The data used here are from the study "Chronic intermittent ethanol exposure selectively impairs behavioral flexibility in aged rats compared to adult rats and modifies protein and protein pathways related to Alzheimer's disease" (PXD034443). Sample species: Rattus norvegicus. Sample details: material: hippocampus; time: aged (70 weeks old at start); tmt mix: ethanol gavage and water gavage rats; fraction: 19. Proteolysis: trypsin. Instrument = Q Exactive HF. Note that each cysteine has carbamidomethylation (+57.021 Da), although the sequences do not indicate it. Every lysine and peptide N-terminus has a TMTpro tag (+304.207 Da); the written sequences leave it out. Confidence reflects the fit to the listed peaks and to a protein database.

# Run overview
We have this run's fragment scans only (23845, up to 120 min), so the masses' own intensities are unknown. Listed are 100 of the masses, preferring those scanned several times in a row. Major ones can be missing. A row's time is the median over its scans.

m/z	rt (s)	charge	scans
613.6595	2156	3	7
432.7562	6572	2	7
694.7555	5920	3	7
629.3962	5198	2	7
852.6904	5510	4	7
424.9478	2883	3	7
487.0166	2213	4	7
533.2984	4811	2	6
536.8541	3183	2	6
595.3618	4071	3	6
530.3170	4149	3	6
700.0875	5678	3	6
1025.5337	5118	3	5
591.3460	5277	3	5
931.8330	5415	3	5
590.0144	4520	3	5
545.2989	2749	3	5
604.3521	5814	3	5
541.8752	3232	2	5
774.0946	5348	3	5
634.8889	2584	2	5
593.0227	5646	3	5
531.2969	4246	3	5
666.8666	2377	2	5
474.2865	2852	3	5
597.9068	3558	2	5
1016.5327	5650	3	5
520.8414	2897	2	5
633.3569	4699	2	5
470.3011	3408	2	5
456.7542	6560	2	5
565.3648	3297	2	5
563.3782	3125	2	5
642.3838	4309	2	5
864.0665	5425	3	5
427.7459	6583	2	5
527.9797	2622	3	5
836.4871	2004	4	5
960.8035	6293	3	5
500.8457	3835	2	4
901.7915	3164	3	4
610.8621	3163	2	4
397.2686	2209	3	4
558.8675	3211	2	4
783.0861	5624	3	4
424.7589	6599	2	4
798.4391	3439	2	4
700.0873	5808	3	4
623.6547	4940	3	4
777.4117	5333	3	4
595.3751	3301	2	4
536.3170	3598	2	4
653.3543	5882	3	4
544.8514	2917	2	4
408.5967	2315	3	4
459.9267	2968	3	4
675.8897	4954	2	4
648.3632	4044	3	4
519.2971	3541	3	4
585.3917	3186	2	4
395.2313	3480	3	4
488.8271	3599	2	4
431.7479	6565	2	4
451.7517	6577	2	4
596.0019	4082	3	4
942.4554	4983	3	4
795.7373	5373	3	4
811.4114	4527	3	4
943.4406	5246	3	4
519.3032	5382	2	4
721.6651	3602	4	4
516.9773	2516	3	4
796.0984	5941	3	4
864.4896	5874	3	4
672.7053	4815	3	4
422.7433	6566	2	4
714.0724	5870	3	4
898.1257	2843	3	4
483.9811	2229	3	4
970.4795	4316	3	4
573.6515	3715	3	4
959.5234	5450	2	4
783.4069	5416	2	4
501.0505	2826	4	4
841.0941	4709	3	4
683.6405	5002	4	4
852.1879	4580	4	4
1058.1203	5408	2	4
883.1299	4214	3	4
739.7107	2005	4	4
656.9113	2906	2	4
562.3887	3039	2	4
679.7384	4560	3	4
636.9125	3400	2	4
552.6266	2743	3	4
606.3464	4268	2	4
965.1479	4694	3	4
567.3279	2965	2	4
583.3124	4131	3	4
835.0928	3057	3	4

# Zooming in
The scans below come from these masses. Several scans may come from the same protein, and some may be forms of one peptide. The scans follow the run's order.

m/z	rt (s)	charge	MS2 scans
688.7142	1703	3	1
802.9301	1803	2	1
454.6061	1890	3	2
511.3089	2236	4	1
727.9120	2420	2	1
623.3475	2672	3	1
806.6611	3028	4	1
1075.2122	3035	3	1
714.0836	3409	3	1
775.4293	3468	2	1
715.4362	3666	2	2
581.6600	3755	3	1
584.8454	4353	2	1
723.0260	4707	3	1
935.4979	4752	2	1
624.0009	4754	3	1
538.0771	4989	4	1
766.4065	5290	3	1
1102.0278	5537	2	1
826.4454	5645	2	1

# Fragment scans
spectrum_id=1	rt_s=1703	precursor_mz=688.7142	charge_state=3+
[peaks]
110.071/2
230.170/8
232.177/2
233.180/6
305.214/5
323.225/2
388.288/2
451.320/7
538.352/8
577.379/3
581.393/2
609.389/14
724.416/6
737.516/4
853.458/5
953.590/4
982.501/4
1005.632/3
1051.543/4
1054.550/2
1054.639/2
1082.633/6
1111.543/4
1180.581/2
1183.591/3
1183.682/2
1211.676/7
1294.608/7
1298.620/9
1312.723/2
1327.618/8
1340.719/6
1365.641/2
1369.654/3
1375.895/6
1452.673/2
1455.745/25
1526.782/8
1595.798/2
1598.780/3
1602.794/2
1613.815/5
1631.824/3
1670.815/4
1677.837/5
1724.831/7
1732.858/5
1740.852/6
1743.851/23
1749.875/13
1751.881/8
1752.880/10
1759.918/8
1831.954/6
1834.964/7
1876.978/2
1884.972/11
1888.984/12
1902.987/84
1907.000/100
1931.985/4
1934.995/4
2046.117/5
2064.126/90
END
Fragment matches:
whole tag	305.21
y1	451.32
y2	538.35
y3	609.39
y4	724.42
b1	737.52
y5	853.46
b3	953.59
y6	982.50
a4	1054.64
b4	1082.63
y7	1111.54
a5	1183.68
b5	1211.68
a6	1312.72
y9	1327.62
b6	1340.72
b7	1455.75
b8	1526.78
b9-H2O	1595.80
b9	1613.82
precursor	2064.13
What it could be:
- KSEEEEDASK, probability 99%

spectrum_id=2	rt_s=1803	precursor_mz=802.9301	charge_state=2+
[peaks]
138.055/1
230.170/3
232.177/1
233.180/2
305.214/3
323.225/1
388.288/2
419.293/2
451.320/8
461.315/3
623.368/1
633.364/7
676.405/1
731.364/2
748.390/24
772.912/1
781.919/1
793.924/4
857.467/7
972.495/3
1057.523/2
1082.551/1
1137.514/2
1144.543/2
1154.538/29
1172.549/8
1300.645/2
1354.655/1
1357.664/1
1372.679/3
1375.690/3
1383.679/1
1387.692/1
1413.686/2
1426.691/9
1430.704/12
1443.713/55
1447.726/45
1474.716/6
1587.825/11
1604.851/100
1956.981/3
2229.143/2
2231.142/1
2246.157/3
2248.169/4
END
Fragment matches:
whole tag	305.21
y1	451.32
b1	461.32
y3	623.37
b3	633.36
b4-NH3	731.36
b4	748.39
precursor-H2O 2+	793.92
y5	857.47
y6	972.50
b8-NH3	1137.51
y8	1144.54
b8	1154.54
precursor	1604.85
What it could be:
- RGDDSFGDK, probability 99%

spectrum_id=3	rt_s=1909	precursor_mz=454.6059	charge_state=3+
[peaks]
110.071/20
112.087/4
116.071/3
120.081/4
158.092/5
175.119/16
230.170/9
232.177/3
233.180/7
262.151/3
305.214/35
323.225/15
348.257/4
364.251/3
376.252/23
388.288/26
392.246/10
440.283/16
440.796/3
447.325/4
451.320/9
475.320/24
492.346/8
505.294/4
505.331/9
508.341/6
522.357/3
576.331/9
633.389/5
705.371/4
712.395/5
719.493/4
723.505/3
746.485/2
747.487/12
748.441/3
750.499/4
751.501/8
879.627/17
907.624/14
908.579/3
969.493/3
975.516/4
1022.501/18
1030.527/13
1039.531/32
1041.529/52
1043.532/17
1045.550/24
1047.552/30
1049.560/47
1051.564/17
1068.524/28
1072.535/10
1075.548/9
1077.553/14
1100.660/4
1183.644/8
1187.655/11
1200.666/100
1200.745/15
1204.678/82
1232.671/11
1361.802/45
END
Fragment matches:
H immonium	110.07
whole tag	305.21
a1	364.25
b1	392.25
y1	451.32
b2	505.33
y2	508.34
precursor	1361.80
What it could be:
- SIDHPGK, probability 25%

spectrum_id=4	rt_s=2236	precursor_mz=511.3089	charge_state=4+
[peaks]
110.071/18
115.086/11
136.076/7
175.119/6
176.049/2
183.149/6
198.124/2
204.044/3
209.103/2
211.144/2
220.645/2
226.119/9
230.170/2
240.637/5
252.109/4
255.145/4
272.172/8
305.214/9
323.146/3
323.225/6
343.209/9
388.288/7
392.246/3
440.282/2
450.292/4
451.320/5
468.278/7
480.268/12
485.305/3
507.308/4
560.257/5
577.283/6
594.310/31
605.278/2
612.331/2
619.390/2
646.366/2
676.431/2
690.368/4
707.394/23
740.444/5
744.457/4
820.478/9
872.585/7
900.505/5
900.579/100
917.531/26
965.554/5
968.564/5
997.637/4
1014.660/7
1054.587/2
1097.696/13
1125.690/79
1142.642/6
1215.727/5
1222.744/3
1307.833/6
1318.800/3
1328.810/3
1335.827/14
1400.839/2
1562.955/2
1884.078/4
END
Fragment matches:
H immonium	110.07
Y immonium	136.08
y1	175.12
PL-CO internal	183.15
PQ-CO internal	198.12
HA internal	209.10
PL internal	211.14
PQ internal	226.12
y4 2+	240.64
NH internal	252.11
y2-NH3	255.15
y2	272.17
whole tag	305.21
NHA internal	323.15
y3	343.21
a1	440.28
b1	468.28
y4	480.27
y5-NH3	577.28
y5	594.31
PLINHA internal	646.37
y6-NH3	690.37
y6	707.39
y7	820.48
a2	872.59
y8-NH3	900.51
b2	900.58
y8	917.53
b3	997.64
a4	1097.70
b4	1125.69
y10	1142.64
b5	1222.74
a6	1307.83
b6-NH3	1318.80
b6	1335.83
b8	1562.96
What it could be:
- YKPQPLINHAPR, probability 99%

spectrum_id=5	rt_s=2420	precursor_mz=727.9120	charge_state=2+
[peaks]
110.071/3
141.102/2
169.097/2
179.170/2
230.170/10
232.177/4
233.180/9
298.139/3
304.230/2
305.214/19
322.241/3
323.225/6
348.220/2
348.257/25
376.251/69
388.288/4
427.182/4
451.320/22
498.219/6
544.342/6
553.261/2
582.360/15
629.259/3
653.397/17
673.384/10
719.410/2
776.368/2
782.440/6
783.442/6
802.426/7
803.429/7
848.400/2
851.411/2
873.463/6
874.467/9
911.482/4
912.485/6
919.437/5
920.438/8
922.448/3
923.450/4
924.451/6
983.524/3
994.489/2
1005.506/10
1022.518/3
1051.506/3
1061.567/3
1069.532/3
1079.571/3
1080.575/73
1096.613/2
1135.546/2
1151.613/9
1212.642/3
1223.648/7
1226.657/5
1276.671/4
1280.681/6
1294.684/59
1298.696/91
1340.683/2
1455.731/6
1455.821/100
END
Fragment matches:
PAE internal	298.14
whole tag	305.21
a1	348.26
b1	376.25
PAEE internal	427.18
y1	451.32
PAEEA internal	498.22
b3	544.34
y2	582.36
PAEEAM internal	629.26
y3	653.40
b4	673.38
y4	782.44
b5	802.43
b6	873.46
y5	911.48
y7-H2O	1061.57
y7	1079.57
What it could be:
- APAEEAMK, probability 99%

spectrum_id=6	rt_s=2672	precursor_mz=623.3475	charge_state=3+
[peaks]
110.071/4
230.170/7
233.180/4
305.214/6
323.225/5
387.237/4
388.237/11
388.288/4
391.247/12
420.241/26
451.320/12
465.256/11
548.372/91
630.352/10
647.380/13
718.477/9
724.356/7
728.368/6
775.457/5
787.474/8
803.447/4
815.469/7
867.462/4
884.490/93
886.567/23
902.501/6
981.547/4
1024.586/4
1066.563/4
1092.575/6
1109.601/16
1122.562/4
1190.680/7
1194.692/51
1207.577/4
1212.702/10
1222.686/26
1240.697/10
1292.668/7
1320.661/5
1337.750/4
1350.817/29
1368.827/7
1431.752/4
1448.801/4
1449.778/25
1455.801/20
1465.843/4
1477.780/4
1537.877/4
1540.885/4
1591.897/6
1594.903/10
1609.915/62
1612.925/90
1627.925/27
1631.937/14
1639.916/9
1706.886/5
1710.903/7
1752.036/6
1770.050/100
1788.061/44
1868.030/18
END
Fragment matches:
whole tag	305.21
b1	420.24
y1	451.32
y2	548.37
b3-NH3	630.35
b3	647.38
y4	718.48
a5	787.47
b5	815.47
b6-H3PO4	884.49
y6	886.57
b7-H3PO4	981.55
b9-H3PO4	1109.60
b9	1207.58
b10-H3PO4	1222.69
a10	1292.67
b10	1320.66
y11-H3PO4	1350.82
y11	1448.80
precursor	1868.03
What it could be:
- DARPAS[Phospho]PAGIPK, probability 98%

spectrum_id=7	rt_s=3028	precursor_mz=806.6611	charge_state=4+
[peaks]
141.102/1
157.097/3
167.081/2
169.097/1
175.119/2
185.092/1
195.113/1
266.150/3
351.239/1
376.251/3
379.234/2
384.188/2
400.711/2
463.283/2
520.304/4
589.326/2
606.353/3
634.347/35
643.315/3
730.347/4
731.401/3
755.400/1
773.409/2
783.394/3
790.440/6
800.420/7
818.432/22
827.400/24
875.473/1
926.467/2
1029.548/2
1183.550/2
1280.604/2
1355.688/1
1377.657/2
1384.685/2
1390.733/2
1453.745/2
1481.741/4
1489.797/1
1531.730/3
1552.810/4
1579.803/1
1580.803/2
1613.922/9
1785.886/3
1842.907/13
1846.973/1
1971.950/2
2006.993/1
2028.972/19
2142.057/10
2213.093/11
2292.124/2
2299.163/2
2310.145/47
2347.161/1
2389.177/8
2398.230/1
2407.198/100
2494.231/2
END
Fragment matches:
y1	175.12
PPA internal	266.15
b1	376.25
PPAL internal	379.23
y3-NH3	384.19
b2	463.28
b3	520.30
a4	606.35
b4	634.35
y7	643.32
y8	730.35
b5	731.40
a6	790.44
b6-H2O	800.42
b6	818.43
y9	827.40
y10	926.47
y12	1183.55
y13	1280.60
y14	1377.66
y16	1531.73
b17	1846.97
y24-NH3	2292.12
y25-NH3	2389.18
What it could be:
- ASGNPSPPALGEGPRPGPPPCVPSGGGAPER, probability 99%

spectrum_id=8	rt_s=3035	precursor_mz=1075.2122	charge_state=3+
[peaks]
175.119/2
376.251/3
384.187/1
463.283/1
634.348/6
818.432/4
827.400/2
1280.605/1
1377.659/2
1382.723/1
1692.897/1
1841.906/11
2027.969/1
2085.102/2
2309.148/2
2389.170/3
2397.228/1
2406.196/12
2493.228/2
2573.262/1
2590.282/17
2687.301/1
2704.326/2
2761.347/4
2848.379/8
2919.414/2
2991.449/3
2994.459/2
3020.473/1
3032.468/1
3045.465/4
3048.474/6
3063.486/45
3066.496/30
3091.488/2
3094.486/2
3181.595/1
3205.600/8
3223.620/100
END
The same neutral mass as scan 7, in a different charge state and at about the same time. Recurring here: scan 7's b1, b2, b4, b6, y1, y9, y13 and y14.
Fragment matches:
y1	175.12
b1	376.25
y3-NH3	384.19
b2	463.28
b4	634.35
b6	818.43
y9	827.40
y13	1280.61
y14	1377.66
b12	1382.72
b15	1692.90
y19	1841.91
y21	2027.97
y24	2309.15
y25-NH3	2389.17
b22	2397.23
y25	2406.20
y26	2493.23
y27-NH3	2573.26
y27	2590.28
y28-NH3	2687.30
y28	2704.33
y29	2761.35
y30	2848.38
b30-NH3	3032.47
precursor	3223.62
What it could be:
- ASGNPSPPALGEGPRPGPPPCVPSGGGAPER, probability 90%

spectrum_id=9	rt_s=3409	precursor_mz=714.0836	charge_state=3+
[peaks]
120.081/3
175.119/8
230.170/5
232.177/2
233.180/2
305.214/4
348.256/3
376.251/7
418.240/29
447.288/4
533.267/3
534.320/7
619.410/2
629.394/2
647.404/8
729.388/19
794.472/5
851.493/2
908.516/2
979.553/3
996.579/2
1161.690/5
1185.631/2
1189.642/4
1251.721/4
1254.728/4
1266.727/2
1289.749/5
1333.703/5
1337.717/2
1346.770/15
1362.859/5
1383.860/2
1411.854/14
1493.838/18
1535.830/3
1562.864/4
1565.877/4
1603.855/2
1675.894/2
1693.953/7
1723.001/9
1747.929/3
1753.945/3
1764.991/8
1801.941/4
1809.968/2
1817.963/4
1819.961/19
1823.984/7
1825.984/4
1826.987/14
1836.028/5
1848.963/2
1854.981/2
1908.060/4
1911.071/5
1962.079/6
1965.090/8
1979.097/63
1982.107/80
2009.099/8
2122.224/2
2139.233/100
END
Fragment matches:
F immonium	120.08
y1	175.12
whole tag	305.21
a1	348.26
b1	376.25
y4	418.24
b2	447.29
y5	533.27
b3	534.32
a4	619.41
b4-H2O	629.39
b4	647.40
y7	729.39
b5	794.47
b6	851.49
b7	908.52
b8	979.55
y8	1161.69
y10	1289.75
y11	1346.77
a9	1383.86
b9	1411.85
y12	1493.84
y14	1693.95
b12	1723.00
y15	1764.99
What it could be:
- AASIFGGAKPVDTAAR, probability 99%

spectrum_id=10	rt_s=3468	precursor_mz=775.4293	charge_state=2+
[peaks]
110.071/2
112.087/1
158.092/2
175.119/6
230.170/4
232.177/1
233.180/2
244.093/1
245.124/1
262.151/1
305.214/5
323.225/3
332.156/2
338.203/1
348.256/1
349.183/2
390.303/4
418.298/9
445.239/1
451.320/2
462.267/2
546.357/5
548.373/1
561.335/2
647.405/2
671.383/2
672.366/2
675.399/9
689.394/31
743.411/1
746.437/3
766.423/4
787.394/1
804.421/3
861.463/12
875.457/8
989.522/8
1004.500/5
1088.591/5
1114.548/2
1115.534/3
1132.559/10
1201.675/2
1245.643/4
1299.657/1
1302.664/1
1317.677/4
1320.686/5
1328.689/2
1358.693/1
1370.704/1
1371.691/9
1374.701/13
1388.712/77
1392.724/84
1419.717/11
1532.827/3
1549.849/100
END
Fragment matches:
R-NH3 immonium	112.09
y1-NH3	158.09
y1	175.12
y2-NH3	245.12
y2	262.15
whole tag	305.21
y3-NH3	332.16
y3	349.18
a1	390.30
b1	418.30
y4-NH3	445.24
y4	462.27
b2	546.36
y5	561.34
a3	647.41
y6-H2O	671.38
y6-NH3	672.37
b3	675.40
y6	689.39
b4	746.44
precursor-H2O 2+	766.42
y7-NH3	787.39
y7	804.42
b5	861.46
y8	875.46
b6	989.52
y9	1004.50
b7	1088.59
y10-H2O	1114.55
y10-NH3	1115.53
y10	1132.56
b8	1201.68
precursor	1549.85
What it could be:
- LQEADQVLSSR, probability 99%

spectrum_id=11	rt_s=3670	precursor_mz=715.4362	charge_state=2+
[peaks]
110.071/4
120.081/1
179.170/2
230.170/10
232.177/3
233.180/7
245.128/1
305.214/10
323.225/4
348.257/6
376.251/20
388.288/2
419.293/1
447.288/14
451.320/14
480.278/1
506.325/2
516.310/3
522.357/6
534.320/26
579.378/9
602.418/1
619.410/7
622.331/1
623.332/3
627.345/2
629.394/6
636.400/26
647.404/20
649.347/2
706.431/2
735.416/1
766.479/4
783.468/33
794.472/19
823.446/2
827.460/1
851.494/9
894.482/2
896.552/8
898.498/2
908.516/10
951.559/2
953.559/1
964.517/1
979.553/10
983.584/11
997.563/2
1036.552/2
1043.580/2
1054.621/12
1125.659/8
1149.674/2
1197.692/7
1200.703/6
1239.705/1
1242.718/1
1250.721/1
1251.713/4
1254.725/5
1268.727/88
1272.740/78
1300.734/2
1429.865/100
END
Compared with scan 9, this peptide measures about 710.37 Da lighter. Recurring here: that scan's b1, b2, b3, b4, b5, b6, b7 and b8. Moved by the same mass: that scan's y8 to 451.32 (y1 here), y10 to 579.38 (y3 here), y11 to 636.40 (y4 here), y12 to 783.47 (y5 here), y14 to 983.58 (y7 here).
Fragment matches:
F immonium	120.08
whole tag	305.21
a1	348.26
b1	376.25
a2	419.29
b2	447.29
y1	451.32
a3	506.33
b3-H2O	516.31
y2	522.36
b3	534.32
y3	579.38
a4	619.41
b4-H2O	629.39
y4	636.40
b4	647.40
precursor-H2O 2+	706.43
a5	766.48
y5	783.47
b5	794.47
b6	851.49
y6	896.55
b7	908.52
a8	951.56
b8	979.55
y7	983.58
y8	1054.62
precursor	1429.87
What it could be:
- AASIFGGAK, probability 99%

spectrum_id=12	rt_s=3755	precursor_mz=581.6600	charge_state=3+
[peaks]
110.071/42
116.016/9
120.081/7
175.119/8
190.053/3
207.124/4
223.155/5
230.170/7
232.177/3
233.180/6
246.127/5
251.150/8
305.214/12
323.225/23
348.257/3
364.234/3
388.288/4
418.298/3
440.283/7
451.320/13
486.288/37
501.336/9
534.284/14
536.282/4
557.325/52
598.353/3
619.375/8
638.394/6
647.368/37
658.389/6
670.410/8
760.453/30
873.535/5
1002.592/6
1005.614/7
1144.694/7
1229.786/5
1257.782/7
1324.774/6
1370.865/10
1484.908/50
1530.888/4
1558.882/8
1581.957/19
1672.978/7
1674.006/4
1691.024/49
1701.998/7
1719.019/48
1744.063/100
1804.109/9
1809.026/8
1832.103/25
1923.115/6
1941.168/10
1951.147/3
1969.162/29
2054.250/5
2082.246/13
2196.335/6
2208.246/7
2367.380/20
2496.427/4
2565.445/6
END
Fragment matches: none
What it could be: unidentified

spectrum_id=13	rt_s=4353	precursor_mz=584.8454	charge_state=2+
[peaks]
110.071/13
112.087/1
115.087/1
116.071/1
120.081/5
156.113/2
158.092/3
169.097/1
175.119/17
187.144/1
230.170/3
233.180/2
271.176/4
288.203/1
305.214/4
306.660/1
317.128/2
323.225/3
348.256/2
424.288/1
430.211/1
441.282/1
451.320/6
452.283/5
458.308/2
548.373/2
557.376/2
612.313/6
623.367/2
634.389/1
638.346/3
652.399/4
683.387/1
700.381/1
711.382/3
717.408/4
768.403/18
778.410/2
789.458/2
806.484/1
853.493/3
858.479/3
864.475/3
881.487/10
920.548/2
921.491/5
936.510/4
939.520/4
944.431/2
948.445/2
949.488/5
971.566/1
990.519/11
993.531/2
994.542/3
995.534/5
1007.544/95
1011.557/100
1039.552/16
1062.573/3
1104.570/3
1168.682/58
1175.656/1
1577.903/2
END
Fragment matches:
R-NH3 immonium	112.09
F immonium	120.08
y1-NH3	158.09
y1	175.12
y2-NH3	271.18
y2	288.20
whole tag	305.21
a1	424.29
y4-NH3	441.28
b1	452.28
y4	458.31
y5	557.38
b2	612.31
a3	683.39
y6-NH3	700.38
b3	711.38
y6	717.41
b4	768.40
a5	853.49
b5	881.49
precursor	1168.68
What it could be:
- FCVGLLR, probability 99%

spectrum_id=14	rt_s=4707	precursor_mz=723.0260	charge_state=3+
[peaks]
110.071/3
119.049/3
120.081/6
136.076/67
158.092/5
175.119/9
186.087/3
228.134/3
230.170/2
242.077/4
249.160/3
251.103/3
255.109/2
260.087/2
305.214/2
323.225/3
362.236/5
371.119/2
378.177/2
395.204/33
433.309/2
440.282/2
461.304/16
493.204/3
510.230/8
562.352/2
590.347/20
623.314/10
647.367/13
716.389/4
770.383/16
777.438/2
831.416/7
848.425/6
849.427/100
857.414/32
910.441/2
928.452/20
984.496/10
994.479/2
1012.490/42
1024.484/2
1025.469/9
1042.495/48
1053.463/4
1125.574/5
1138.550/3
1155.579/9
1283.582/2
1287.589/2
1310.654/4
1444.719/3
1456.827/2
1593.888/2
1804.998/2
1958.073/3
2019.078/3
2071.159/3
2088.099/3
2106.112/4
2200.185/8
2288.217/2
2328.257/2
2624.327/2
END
Fragment matches:
F immonium	120.08
Y immonium	136.08
y1-NH3	158.09
y1	175.12
NA internal	186.09
IN internal	228.13
GSD-H2O internal	242.08
GSD internal	260.09
whole tag	305.21
b1	362.24
y3-NH3	378.18
y3	395.20
a2	433.31
b2	461.30
y4-NH3	493.20
y4	510.23
a3	562.35
b3	590.35
y5	623.31
b4	647.37
b5-H2O	716.39
y6	770.38
b6-H2O	831.42
b6	849.43
y7	857.41
y8-H2O	910.44
y8	928.45
a7	984.50
b7-H2O	994.48
b7	1012.49
y9-H2O	1024.48
y9-NH3	1025.47
y9	1042.50
b8	1125.57
y10-NH3	1138.55
y10	1155.58
b10	1310.65
What it could be:
- GVEGSDYINASFIDGYR, probability 50%
- GVEGSDYINASFLDGYR, probability 50%

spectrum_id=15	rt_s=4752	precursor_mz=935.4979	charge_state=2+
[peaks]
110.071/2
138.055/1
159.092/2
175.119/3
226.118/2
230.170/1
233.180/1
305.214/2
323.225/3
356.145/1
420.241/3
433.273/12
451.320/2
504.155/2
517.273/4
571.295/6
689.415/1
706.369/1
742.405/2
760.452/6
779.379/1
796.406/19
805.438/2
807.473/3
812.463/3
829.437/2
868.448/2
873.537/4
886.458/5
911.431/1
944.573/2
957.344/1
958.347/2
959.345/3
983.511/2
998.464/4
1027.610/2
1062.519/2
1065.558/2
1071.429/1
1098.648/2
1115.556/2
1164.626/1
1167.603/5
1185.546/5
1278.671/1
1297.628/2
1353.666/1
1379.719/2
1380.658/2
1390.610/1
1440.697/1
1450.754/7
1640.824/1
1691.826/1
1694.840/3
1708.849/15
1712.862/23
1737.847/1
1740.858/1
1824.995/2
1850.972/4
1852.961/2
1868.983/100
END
Fragment matches:
y1	175.12
whole tag	305.21
b1	420.24
b4	706.37
b5	805.44
y7	807.47
y9	1065.56
y10	1164.63
y11	1278.67
b9	1297.63
y12	1379.72
b10-H2O	1380.66
y13	1450.75
What it could be:
- DATNVEESFTILAR, probability 90%

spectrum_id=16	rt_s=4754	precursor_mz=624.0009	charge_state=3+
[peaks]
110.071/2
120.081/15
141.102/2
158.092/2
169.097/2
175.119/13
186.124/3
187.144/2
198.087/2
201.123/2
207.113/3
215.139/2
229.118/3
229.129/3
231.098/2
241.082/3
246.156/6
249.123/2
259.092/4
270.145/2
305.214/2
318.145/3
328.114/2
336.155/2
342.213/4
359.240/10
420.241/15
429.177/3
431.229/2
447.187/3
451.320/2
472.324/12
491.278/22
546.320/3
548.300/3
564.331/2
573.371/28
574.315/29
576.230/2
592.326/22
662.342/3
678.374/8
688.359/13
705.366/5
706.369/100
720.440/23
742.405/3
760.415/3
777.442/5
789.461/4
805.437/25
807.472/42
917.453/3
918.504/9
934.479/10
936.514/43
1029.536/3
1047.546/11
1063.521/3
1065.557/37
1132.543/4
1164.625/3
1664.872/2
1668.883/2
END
Same neutral mass as scan 15, at another charge and at about the same time. The peaks in common include that scan's b1, b4, b5, y1, y7, y9 and y10.
Fragment matches:
F immonium	120.08
y1-NH3	158.09
y1	175.12
TI-CO internal	187.14
VE-CO internal	201.12
TI internal	215.14
VE internal	229.12
y2-NH3	229.13
EE-CO internal	231.10
EE-H2O internal	241.08
y2	246.16
FT internal	249.12
EE internal	259.09
whole tag	305.21
SFT-H2O internal	318.15
SFT internal	336.16
y3-NH3	342.21
y3	359.24
b1	420.24
y4	472.32
b2	491.28
a3	564.33
y5	573.37
b3-H2O	574.32
b3	592.33
a4	678.37
b4-H2O	688.36
b4	706.37
y6	720.44
a5	777.44
y7-H2O	789.46
b5	805.44
y7	807.47
b6-NH3	917.45
y8-H2O	918.50
b6	934.48
y8	936.51
y9-H2O	1047.55
b7	1063.52
y9	1065.56
b8-H2O	1132.54
y10	1164.63
What it could be:
- DATNVEESFTILAR, probability 99%

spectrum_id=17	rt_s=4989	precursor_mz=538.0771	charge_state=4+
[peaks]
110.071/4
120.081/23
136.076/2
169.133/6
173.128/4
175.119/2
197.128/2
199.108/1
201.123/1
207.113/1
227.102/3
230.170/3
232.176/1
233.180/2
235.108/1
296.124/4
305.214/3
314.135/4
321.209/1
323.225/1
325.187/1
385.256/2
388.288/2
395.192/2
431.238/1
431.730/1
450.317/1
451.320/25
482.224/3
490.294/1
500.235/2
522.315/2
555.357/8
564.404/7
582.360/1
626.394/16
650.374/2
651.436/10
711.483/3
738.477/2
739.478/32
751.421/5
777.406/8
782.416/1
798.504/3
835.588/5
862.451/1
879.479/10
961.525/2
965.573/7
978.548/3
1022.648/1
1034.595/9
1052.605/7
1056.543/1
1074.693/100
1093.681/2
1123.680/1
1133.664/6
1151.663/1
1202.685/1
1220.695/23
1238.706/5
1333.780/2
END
Fragment matches:
H immonium	110.07
F immonium	120.08
SI-CO internal	173.13
PE-CO internal	199.11
SI internal	201.12
FS-CO internal	207.11
PE internal	227.10
FS internal	235.11
PES-H2O internal	296.12
whole tag	305.21
PES internal	314.14
y1	451.32
PESVS internal	500.24
b2	555.36
y2	564.40
b3	626.39
y3	651.44
a4	711.48
b4	739.48
y4	798.50
b6	965.57
b7-H2O	1034.60
b7	1052.61
a8	1123.68
b8-H2O	1133.66
b8	1151.66
b9-H2O	1220.70
b9	1238.71
b10-H2O	1333.78
What it could be:
- IHALPESVSIFSLK, probability 99%

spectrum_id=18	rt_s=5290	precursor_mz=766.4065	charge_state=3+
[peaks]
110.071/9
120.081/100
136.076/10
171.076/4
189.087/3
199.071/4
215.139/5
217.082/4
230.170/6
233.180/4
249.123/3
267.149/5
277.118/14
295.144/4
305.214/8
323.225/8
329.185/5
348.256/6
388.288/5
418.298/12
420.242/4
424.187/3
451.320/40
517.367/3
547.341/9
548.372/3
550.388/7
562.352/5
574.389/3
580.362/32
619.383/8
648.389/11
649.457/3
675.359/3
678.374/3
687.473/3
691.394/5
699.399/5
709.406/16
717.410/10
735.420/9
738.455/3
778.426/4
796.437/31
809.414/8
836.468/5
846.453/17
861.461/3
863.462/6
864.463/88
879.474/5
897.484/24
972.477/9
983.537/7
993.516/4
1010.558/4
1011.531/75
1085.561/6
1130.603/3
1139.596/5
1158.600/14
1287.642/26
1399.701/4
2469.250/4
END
Fragment matches:
F immonium	120.08
TS-H2O internal	171.08
TS internal	189.09
SE-H2O internal	199.07
LT internal	215.14
SE internal	217.08
EF-CO internal	249.12
FF-CO internal	267.15
EF internal	277.12
FF internal	295.14
whole tag	305.21
b1	418.30
EFF internal	424.19
y1	451.32
b2	547.34
y2-H2O	562.35
y2	580.36
b3	648.39
y3-H2O	691.39
y3	709.41
b4-H2O	717.41
b4	735.42
y4-H2O	778.43
y4	796.44
a5	836.47
b5-H2O	846.45
b5	864.46
y5-H2O	879.47
y5	897.48
a6	983.54
b6-H2O	993.52
b6	1011.53
a7	1130.60
b7	1158.60
b8	1287.64
What it could be:
- LETSEFFELTSEEK, probability 99%

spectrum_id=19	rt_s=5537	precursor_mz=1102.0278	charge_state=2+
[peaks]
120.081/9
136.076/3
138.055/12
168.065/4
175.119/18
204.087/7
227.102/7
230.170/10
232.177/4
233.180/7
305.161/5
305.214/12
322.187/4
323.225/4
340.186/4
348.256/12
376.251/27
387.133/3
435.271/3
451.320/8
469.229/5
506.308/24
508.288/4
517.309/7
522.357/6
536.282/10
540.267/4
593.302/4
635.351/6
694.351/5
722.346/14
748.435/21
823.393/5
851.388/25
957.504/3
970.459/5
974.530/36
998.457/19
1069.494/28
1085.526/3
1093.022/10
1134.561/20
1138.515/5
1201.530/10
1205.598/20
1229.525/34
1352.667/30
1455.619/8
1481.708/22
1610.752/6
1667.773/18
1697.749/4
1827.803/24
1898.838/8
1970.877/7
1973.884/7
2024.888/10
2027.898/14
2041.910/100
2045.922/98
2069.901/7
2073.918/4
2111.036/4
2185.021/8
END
Fragment matches:
F immonium	120.08
y1	175.12
PE internal	227.10
y2-NH3	305.16
whole tag	305.21
y2	322.19
PEL internal	340.19
a1	348.26
b1	376.25
CPE internal	387.13
y3	435.27
PELE internal	469.23
y4	506.31
a2	508.29
b2	536.28
PELEA internal	540.27
b3	593.30
y5	635.35
a4	694.35
b4	722.35
y6	748.44
a5	823.39
b5	851.39
y8-NH3	957.50
a6	970.46
y8	974.53
b6	998.46
b7	1069.49
precursor-H2O 2+	1093.02
y9	1134.56
a8	1201.53
y10	1205.60
b8	1229.53
y11	1352.67
b10	1455.62
y12	1481.71
y13	1610.75
y14	1667.77
b12	1697.75
y15	1827.80
What it could be:
- ACGEEFACPELEALFR, probability 99%

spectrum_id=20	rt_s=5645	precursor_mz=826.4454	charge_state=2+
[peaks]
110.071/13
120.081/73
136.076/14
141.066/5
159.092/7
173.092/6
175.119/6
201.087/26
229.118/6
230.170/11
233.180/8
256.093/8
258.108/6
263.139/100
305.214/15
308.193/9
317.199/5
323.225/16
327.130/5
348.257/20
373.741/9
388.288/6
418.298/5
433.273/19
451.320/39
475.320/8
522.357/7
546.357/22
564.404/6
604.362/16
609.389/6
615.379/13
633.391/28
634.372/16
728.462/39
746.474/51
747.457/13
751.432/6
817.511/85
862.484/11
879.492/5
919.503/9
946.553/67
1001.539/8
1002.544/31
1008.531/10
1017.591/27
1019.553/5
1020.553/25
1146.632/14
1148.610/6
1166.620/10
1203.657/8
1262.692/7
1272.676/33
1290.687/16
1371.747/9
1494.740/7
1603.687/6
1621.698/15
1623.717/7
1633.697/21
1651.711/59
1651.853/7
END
Fragment matches:
F immonium	120.08
AE-CO internal	173.09
AE internal	201.09
AEG internal	258.11
y2	263.14
whole tag	305.21
b1	433.27
b2	546.36
b3-H2O	615.38
b3	633.39
b4-H2O	728.46
b4	746.47
b5	817.51
b6	946.55
b7	1017.59
b8	1146.63
b9	1203.66
a10	1262.69
b10-H2O	1272.68
b10	1290.69
b11-H2O	1371.75
What it could be:
- QISLAEAEGSVPF, probability 99%

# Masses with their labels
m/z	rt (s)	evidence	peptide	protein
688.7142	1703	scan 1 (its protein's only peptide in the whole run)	KSEEEEDASK	Rtca (rests on one peptide)
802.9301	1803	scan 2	RGDDSFGDK	Eif4b
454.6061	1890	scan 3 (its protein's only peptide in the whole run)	SIDHPGK (only a guess)	Esr2, if the peptide is right (rests on one peptide)
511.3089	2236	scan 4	YKPQPLINHAPR	Cdk17
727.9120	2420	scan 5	APAEEAMK	Cdk17
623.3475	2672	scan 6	DARPAS[Phospho]PAGIPK	Ttc9
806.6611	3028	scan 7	ASGNPSPPALGEGPRPGPPPCVPSGGGAPER	Ttc9
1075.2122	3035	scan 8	ASGNPSPPALGEGPRPGPPPCVPSGGGAPER	Ttc9
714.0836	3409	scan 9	AASIFGGAKPVDTAAR	Eif4b
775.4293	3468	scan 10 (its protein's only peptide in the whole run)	LQEADQVLSSR	Golga5 (rests on one peptide)
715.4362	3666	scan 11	AASIFGGAK	Eif4b
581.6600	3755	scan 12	not assigned	-
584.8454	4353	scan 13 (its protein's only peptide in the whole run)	FCVGLLR	Agtpbp1 (rests on one peptide)
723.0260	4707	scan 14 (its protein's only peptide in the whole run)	GVEGSDYINASFIDGYR (I or L uncertain)	Ptprs (or a close relative) (rests on one peptide)
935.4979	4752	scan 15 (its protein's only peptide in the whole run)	DATNVEESFTILAR	Rab39a (rests on one peptide)
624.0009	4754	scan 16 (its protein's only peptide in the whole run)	DATNVEESFTILAR	Rab39a (rests on one peptide)
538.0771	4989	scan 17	IHALPESVSIFSLK	Cdk17
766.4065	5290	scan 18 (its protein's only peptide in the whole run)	LETSEFFELTSEEK	Baz1b (rests on one peptide)
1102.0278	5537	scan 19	ACGEEFACPELEALFR	Adcy1
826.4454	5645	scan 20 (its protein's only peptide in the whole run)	QISLAEAEGSVPF	Csad (rests on one peptide)

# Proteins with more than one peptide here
- Scans 2, 9 and 11: 3 peptides of Eukaryotic translation initiation factor 4B (Eif4b, Q5RKG9). These scans cover residues 215-223 and 357-372 of its 611 residues.
- Scans 4, 5 and 17: 3 peptides of Cyclin-dependent kinase 17 (Cdk17, O35831). These scans cover residues 430-441, 462-469 and 480-493 of its 523 residues.
- Scans 6, 7 and 8: 2 peptides of Tetratricopeptide repeat domain 9 (Ttc9, D3ZS76). These scans cover residues 10-40 and 99-110 of its 281 residues.